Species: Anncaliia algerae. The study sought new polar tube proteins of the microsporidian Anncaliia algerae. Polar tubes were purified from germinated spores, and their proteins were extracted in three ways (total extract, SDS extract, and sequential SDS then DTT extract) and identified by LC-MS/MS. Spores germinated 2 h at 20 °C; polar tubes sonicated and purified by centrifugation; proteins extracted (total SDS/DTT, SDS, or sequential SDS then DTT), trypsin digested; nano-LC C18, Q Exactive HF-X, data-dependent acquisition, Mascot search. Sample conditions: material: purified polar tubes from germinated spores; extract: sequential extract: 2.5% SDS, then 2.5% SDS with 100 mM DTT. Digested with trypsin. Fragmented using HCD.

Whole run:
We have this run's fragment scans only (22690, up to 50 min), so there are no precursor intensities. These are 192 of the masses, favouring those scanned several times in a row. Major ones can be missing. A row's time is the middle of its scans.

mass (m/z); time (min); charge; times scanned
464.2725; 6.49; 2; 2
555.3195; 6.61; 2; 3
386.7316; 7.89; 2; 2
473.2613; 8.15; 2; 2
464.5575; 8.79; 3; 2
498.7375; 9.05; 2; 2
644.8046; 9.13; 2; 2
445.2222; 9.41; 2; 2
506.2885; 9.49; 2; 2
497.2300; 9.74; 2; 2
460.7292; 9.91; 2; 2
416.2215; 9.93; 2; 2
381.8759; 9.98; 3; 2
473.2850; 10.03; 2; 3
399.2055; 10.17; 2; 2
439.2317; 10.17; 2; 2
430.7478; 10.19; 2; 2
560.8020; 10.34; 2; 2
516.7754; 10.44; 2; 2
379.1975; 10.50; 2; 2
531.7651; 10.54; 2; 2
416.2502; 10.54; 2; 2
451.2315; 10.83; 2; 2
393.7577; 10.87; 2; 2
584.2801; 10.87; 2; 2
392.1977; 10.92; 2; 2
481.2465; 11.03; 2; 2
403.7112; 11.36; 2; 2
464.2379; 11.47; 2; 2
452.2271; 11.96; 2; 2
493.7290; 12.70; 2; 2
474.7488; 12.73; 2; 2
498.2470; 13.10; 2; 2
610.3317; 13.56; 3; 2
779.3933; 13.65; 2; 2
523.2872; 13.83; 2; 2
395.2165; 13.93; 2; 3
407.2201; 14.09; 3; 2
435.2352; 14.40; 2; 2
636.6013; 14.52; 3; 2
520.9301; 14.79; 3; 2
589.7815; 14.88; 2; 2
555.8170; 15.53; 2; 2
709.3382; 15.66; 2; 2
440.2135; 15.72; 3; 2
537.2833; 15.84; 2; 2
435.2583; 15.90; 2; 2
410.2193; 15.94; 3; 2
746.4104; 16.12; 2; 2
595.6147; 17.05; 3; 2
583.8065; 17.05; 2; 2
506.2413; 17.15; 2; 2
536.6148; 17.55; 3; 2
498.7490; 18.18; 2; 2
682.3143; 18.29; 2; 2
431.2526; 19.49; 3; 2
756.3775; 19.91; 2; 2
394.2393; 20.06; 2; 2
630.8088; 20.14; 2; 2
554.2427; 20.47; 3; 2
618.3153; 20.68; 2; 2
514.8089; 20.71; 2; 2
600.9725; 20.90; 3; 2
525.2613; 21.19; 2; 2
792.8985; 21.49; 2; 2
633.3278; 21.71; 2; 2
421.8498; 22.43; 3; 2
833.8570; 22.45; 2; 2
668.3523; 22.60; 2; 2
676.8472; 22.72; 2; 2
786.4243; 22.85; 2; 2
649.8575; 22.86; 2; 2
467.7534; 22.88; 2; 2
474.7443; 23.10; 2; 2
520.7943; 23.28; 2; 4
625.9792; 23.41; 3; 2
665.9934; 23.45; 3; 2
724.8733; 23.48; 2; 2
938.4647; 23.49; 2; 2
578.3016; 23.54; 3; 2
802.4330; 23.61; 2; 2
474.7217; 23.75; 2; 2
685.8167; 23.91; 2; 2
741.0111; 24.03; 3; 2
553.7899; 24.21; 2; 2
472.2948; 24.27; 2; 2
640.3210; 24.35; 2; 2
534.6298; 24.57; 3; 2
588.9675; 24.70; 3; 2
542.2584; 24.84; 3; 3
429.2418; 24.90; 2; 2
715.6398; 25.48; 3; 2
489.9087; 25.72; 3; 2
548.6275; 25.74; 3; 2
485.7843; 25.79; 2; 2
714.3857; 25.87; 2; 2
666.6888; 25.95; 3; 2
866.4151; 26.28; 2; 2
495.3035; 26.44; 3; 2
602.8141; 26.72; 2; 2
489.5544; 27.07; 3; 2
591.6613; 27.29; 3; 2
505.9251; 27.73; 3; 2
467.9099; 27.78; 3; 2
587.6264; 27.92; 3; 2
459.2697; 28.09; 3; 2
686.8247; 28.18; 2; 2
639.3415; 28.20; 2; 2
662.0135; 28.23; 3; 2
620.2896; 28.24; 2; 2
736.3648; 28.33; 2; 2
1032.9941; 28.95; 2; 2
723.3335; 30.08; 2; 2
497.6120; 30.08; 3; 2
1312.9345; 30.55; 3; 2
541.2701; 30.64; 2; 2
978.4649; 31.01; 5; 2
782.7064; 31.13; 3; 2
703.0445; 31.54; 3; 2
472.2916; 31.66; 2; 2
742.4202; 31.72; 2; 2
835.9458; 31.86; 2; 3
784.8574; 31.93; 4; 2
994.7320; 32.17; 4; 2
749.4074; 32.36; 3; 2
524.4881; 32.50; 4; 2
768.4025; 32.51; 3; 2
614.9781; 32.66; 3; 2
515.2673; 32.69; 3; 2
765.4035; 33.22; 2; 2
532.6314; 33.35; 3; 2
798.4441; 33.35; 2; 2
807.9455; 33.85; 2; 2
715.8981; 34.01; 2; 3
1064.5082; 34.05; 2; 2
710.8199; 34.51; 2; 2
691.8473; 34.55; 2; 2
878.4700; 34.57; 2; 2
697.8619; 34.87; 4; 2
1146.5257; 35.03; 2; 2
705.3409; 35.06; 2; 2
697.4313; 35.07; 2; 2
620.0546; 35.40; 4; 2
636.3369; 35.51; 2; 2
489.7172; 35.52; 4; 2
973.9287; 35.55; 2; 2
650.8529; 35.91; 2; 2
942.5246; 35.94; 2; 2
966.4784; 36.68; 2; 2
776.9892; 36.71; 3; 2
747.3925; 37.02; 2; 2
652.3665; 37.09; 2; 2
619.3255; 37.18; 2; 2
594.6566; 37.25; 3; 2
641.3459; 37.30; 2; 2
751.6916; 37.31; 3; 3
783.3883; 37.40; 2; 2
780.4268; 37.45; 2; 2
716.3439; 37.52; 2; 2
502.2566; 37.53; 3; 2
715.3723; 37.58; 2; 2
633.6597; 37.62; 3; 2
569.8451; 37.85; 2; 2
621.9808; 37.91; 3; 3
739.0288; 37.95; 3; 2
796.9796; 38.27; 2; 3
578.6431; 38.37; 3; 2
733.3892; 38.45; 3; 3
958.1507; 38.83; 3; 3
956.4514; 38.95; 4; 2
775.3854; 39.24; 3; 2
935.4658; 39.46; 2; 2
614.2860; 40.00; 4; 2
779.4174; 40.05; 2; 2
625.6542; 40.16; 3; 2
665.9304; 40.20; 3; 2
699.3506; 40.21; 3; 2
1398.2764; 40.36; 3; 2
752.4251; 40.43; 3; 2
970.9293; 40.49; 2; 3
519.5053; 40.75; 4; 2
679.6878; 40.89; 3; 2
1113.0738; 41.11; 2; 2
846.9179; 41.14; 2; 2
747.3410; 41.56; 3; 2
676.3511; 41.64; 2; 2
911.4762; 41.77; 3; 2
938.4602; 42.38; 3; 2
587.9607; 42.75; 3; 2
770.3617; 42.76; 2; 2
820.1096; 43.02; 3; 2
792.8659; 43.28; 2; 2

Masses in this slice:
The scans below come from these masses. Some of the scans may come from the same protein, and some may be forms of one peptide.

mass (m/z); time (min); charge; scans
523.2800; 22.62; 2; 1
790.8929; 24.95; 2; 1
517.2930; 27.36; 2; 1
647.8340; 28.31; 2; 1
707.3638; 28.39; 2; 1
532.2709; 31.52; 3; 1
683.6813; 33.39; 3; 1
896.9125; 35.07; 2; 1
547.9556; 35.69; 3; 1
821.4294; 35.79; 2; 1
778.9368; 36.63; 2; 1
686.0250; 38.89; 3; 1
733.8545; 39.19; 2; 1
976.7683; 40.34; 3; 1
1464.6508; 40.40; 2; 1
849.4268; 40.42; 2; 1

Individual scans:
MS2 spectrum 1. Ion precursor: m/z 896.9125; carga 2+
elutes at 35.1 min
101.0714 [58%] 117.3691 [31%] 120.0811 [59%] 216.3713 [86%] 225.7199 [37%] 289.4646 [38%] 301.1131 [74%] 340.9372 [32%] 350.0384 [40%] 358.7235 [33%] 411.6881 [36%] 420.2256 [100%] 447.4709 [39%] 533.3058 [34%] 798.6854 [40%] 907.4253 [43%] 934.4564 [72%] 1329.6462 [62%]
Annotated peaks: y3 +C[+57.0215]LK at 420.2256, y4 +I at 533.3058, y8 at 934.4564, y11 +FTF at 1329.6462, b3 +GDQ at 301.1131, imm(Q) at 101.0714, imm(F) at 120.0811
Interpretation: GDQYFTFGDTQIC[+57.0215]LK - 90%

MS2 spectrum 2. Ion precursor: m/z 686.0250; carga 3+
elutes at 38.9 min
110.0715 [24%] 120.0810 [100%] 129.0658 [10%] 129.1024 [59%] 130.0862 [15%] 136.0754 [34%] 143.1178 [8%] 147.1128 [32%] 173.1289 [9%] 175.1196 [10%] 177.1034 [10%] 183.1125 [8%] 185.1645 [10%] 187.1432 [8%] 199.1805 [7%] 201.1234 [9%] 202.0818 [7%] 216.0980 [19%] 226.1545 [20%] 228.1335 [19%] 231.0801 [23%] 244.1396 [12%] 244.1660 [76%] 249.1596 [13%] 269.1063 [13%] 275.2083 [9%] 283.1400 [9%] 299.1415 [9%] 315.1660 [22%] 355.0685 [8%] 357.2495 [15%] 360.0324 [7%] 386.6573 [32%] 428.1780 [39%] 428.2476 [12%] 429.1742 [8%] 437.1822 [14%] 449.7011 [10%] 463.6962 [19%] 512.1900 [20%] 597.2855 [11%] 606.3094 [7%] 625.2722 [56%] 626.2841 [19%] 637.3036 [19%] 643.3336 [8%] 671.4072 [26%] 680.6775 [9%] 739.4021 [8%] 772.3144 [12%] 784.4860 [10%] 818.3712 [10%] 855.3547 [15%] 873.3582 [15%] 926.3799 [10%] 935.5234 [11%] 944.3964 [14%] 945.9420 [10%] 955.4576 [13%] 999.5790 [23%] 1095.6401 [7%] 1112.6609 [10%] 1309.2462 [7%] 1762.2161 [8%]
Annotated peaks: y1 +K at 147.1128, y2 +P at 244.1660, y3 +L at 357.2495, y6 +SNI at 671.4072, y7 +L at 784.4860, y9 +NT at 999.5790, y10 +I at 1112.6609, b2 +HM at 269.1063, b4 +EN at 512.1900, b5 +I at 625.2722, b6 +M[+15.9949] at 772.3144, b6 2+ at 386.6573, b7 +T at 873.3582, b7 2+ at 437.1822, b8 +A at 944.3964, y1-H2O at 129.1024, y1-NH3 at 130.0862, y2-H2O at 226.1545, y10-NH3 at 1095.6401, b7-H2O at 855.3547, b7-H2O 2+ at 428.1780, b8-H2O at 926.3799, b8-H2O 2+ at 463.6962, internal LS-CO at 173.1289, internal LS-H2O at 183.1125, internal LS at 201.1234, internal SN at 202.0818, internal NT at 216.0980, internal NI at 228.1335, internal LSN at 315.1660, internal LSNI at 428.2476, imm(H) at 110.0715
Interpretation: HMENIM[+15.9949]TAINTLSNILPK - 99%

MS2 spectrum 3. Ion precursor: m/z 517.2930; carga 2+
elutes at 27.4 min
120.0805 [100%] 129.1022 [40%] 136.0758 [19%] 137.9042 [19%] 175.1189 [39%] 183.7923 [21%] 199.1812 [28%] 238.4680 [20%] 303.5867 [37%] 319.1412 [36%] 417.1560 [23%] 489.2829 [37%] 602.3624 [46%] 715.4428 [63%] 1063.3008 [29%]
Annotated peaks: y1 +R at 175.1189, y4 +INS at 489.2829, y5 +L at 602.3624, y6 +L at 715.4428, b3 +NGF at 319.1412, imm(F) at 120.0805
Interpretation: NGFLLINSR - 99%

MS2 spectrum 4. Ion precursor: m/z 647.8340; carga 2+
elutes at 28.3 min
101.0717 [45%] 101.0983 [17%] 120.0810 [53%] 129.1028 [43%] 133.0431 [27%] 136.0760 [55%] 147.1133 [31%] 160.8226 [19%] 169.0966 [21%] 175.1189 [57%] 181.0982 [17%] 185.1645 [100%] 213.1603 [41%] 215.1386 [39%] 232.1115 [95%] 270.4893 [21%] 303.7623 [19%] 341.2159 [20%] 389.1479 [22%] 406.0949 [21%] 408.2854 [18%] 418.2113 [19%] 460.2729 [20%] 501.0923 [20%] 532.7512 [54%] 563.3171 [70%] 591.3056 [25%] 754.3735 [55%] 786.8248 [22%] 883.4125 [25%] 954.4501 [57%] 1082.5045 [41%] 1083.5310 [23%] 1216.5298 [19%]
Annotated peaks: y1 +R at 175.1189, y3 +VW at 460.2729, y4 +M at 591.3056, y5 +Y at 754.3735, y6 +E at 883.4125, y7 +A at 954.4501, y8 +Q at 1082.5045, b2 +VI at 213.1603, b3 +Q at 341.2159, y8-H2O 2+ at 532.7512, a2 at 185.1645, imm(Q) at 101.0717, imm(Y) at 136.0760
Interpretation: VIQAEYMVWR - 99%

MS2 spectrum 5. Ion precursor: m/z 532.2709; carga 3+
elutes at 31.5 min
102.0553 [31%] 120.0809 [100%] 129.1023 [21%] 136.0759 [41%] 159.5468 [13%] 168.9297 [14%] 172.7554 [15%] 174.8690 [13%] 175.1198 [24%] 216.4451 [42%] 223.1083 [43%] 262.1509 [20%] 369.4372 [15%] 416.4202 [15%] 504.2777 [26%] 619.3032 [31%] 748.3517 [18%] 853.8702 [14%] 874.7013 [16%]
Annotated peaks: y1 +R at 175.1198, y2 +S at 262.1509, y4 +EL at 504.2777, y5 +D at 619.3032, y6 +E at 748.3517, imm(E) at 102.0553, imm(F) at 120.0809
Interpretation: KLSLEEFEDELSR - 90%

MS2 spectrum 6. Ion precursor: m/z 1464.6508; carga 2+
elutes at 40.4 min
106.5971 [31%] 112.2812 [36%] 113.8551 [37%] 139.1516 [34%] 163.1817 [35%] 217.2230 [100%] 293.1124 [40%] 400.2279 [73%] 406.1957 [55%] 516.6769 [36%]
Annotated peaks: y3 +PQR at 400.2279, b3 +IYE at 406.1957
Interpretation: IYEYIC[+57.0215]NLEEC[+57.0215]NQFFYDNLPQR - 60%

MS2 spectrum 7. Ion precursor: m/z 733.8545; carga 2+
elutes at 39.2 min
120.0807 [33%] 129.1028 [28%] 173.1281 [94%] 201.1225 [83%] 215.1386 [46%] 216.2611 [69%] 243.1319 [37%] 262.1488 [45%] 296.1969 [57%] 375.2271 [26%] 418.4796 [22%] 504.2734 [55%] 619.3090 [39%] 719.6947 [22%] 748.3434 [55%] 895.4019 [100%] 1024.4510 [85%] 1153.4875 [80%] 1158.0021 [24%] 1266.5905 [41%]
Compared with scan 5, the neutral mass is about 128.10 Da lighter. Shared peaks include that scan's y2, y4, y5 and y6.
Annotated peaks: y2 +SR at 262.1488, y3 +L at 375.2271, y4 +E at 504.2734, y5 +D at 619.3090, y6 +E at 748.3434, y7 +F at 895.4019, y8 +E at 1024.4510, y9 +E at 1153.4875, y10 +L at 1266.5905, b2 +LS at 201.1225, b3-H2O at 296.1969, a2 at 173.1281, internal LE-CO at 215.1386, internal LE at 243.1319, imm(F) at 120.0807
Interpretation: LSLEEFEDELSR - 99%

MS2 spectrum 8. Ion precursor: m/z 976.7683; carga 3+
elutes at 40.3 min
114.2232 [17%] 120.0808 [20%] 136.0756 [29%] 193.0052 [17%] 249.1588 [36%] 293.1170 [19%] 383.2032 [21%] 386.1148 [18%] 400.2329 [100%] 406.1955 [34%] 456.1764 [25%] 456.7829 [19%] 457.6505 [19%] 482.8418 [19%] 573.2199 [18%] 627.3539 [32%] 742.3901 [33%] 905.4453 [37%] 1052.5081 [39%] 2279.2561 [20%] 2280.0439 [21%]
Annotated peaks: y3 +PQR at 400.2329, y5 +NL at 627.3539, y6 +D at 742.3901, y7 +Y at 905.4453, y8 +F at 1052.5081, b3 +IYE at 406.1955, y3-NH3 at 383.2032, a2 at 249.1588, internal YEY at 456.1764, imm(F) at 120.0808, imm(Y) at 136.0756
Interpretation: IYEYIC[+57.0215]NLEEC[+57.0215]NQFFYDNLPQR - 90%

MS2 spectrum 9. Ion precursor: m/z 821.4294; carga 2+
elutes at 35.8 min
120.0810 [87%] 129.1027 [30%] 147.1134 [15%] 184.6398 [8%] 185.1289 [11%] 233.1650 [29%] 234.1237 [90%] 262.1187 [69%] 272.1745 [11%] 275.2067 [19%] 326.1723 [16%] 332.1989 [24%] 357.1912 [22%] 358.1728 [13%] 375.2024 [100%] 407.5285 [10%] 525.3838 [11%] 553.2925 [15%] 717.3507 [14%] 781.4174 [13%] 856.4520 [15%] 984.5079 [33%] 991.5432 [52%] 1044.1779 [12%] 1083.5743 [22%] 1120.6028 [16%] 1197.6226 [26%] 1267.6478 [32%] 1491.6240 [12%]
Annotated peaks: y1 +K at 147.1134, y2 +K at 275.2067, y4 +YD at 553.2925, y6 +DL at 781.4174, y8 +PI at 991.5432, y9 +E at 1120.6028, y10 +F at 1267.6478, b2 +NF at 262.1187, b3 +L at 375.2024, y1-H2O at 129.1027, b3-H2O at 357.1912, b3-NH3 at 358.1728, a2 at 234.1237, internal PID at 326.1723, imm(F) at 120.0810
Interpretation: NFLFEPIDLYDKK - 99%

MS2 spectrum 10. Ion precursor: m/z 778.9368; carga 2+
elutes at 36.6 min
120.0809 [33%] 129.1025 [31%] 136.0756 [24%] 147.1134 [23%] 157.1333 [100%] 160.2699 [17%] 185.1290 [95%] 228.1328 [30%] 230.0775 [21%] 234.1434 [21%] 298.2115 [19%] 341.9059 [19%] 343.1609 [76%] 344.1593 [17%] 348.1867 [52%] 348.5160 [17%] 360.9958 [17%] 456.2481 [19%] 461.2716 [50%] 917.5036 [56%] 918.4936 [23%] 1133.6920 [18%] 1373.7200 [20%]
Annotated peaks: y1 +K at 147.1134, y2 +S at 234.1434, y3 +N at 348.1867, y4 +L at 461.2716, y8 at 917.5036, b2 +AI at 185.1290, b3 +I at 298.2115, y1-H2O at 129.1025, a2 at 157.1333, internal IN at 228.1328, internal ND at 230.0775, internal IND at 343.1609, internal IIND at 456.2481
Interpretation: AIINDITQNILNSK - 99%

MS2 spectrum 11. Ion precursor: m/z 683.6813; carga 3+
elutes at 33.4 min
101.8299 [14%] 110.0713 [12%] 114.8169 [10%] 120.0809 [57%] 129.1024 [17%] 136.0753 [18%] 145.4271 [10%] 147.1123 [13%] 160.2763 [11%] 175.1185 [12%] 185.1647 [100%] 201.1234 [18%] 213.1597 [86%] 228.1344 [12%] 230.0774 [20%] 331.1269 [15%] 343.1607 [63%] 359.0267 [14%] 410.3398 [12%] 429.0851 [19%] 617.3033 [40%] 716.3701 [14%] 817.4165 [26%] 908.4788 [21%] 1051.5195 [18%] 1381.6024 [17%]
Annotated peaks: y1 +K at 147.1123, y5 at 617.3033, y6 +V at 716.3701, y7 +T at 817.4165, y9 +SF at 1051.5195, b2 +IV at 213.1597, y1-H2O at 129.1024, a2 at 185.1647, internal IS at 201.1234, internal LN at 228.1344, internal ND at 230.0774, internal SNE at 331.1269, internal LND at 343.1607, imm(H) at 110.0713, imm(F) at 120.0809
Interpretation: IVLNDISNESFTVFEGHK - 90%

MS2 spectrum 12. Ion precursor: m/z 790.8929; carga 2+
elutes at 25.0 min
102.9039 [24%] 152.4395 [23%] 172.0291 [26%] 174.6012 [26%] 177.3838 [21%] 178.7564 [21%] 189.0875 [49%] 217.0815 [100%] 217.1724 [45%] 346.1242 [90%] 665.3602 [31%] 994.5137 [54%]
Annotated peaks: y5 at 665.3602, y8 +SEI at 994.5137, b2 +SE at 217.0815, b3 +E at 346.1242, a2 at 189.0875
Interpretation: SEEIQSEINYLQK - 90%

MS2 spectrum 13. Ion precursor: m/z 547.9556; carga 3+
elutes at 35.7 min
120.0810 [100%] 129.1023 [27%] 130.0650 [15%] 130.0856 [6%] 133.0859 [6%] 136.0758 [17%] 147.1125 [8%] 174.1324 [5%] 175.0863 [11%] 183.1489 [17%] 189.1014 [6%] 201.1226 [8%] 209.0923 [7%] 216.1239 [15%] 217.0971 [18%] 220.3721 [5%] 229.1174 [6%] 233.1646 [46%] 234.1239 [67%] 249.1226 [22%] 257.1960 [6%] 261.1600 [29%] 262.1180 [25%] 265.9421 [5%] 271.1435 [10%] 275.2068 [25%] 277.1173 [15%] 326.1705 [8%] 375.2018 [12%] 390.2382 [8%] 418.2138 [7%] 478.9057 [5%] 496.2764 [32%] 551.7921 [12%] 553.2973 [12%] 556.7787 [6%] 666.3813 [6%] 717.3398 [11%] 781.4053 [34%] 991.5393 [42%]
The same neutral mass as scan 9, at another charge and at about the same time. The peaks in common include that scan's b2, b3, y1, y2, y4, y6 and y8.
Annotated peaks: y1 +K at 147.1125, y2 +K at 275.2068, y3 +D at 390.2382, y4 +Y at 553.2973, y5 +L at 666.3813, y6 +D at 781.4053, y8 +PI at 991.5393, y8 2+ at 496.2764, b2 +NF at 262.1180, b3 +L at 375.2018, y1-H2O at 129.1023, y1-NH3 at 130.0856, y2-H2O at 257.1960, y9-H2O 2+ at 551.7921, a2 at 234.1239, internal ID-CO at 201.1226, internal ID at 229.1174, internal FL-CO at 233.1646, internal FE-CO at 249.1226, internal FL at 261.1600, internal FE at 277.1173, internal PID at 326.1705, internal PIDLYD at 717.3398, imm(F) at 120.0810, imm(Y) at 136.0758
Interpretation: NFLFEPIDLYDKK - 99%

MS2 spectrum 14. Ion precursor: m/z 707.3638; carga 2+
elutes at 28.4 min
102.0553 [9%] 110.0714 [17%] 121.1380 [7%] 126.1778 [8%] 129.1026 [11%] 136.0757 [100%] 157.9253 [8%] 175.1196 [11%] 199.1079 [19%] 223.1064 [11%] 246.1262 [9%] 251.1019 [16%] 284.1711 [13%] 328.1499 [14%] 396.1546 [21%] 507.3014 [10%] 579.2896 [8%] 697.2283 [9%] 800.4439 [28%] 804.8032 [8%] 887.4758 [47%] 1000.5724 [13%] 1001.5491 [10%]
Annotated peaks: y1 +R at 175.1196, y7 at 800.4439, y8 +S at 887.4758, b2 +YS at 251.1019, b3-H2O at 396.1546, a2 at 223.1064, imm(Y) at 136.0757
Interpretation: YSYLSPNMIAVR - 90%

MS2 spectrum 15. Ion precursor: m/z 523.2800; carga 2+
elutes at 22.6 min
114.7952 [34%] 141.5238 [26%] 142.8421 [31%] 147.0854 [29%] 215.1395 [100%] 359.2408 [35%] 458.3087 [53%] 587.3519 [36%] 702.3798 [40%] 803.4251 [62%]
Annotated peaks: y3 +LAR at 359.2408, y4 +V at 458.3087, y5 +E at 587.3519, y6 +D at 702.3798, y7 +T at 803.4251, a2 at 215.1395
Interpretation: EITDEVLAR - 99%

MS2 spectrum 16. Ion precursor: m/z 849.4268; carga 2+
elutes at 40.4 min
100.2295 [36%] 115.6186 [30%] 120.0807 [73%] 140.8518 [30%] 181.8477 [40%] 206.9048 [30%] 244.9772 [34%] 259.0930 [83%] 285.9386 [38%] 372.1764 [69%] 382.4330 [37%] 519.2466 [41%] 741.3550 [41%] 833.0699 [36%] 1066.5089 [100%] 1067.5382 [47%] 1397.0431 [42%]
Annotated peaks: y6 at 741.3550, y9 +PLD at 1066.5089, b2 +EE at 259.0930, b3 +I at 372.1764, b4 +F at 519.2466, imm(F) at 120.0807
Interpretation: EEIFIPLDIGYC[+57.0215]TK - 90%

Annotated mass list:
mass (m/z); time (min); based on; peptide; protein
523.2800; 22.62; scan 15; EITDEVLAR; PWWP domain-containing protein (A0A059F291)
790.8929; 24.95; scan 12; SEEIQSEINYLQK; Calponin-homology (CH) domain-containing protein (A0A059EWM5)
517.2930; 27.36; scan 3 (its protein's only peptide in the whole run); NGFLLINSR; Uncharacterized protein (A0A059F1K0) (rests on one peptide)
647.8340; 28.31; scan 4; VIQAEYMVWR; Histone-binding protein RBBP4-like N-terminal domain-containing protein (A0A059F478)
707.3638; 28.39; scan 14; YSYLSPNMIAVR; Histone-binding protein RBBP4-like N-terminal domain-containing protein (A0A059F478)
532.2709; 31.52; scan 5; KLSLEEFEDELSR; Calponin-homology (CH) domain-containing protein (A0A059EWM5)
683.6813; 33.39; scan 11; IVLNDISNESFTVFEGHK; Histone-binding protein RBBP4-like N-terminal domain-containing protein (A0A059F478)
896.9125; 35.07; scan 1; GDQYFTFGDTQIC[+57.0215]LK; Calponin-homology (CH) domain-containing protein (A0A059EWM5)
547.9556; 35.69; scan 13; NFLFEPIDLYDKK; Calponin-homology (CH) domain-containing protein (A0A059EWM5)
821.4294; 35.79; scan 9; NFLFEPIDLYDKK; Calponin-homology (CH) domain-containing protein (A0A059EWM5)
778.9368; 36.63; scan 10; AIINDITQNILNSK; PWWP domain-containing protein (A0A059F291)
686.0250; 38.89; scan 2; HMENIM[+15.9949]TAINTLSNILPK; Calponin-homology (CH) domain-containing protein (A0A059EWM5)
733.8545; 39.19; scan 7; LSLEEFEDELSR; Calponin-homology (CH) domain-containing protein (A0A059EWM5)
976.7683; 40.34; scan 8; IYEYIC[+57.0215]NLEEC[+57.0215]NQFFYDNLPQR; Calponin-homology (CH) domain-containing protein (A0A059EWM5)
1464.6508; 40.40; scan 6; IYEYIC[+57.0215]NLEEC[+57.0215]NQFFYDNLPQR (uncertain); Calponin-homology (CH) domain-containing protein (A0A059EWM5), if the peptide is right
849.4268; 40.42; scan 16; EEIFIPLDIGYC[+57.0215]TK; Calponin-homology (CH) domain-containing protein (A0A059EWM5)

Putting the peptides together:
- Scans 1, 2, 5, 7, 8, 9, 12, 13 and 16: 8 peptides of Calponin-homology (CH) domain-containing protein (H312_03170, A0A059EWM5). These scans cover residues 35-56, 58-70, 97-127, 422-435, 544-556 and 628-642 of its 654 residues. Scan 6 may belong here too.
- Scans 4, 11 and 14: 3 peptides of Histone-binding protein RBBP4-like N-terminal domain-containing protein (H312_00673, A0A059F478). These scans cover residues 7-16, 108-119 and 175-192 of its 366 residues.
- Scans 10 and 15: 2 peptides of PWWP domain-containing protein (H312_01537, A0A059F291). These scans cover residues 27-35 and 206-219 of its 344 residues.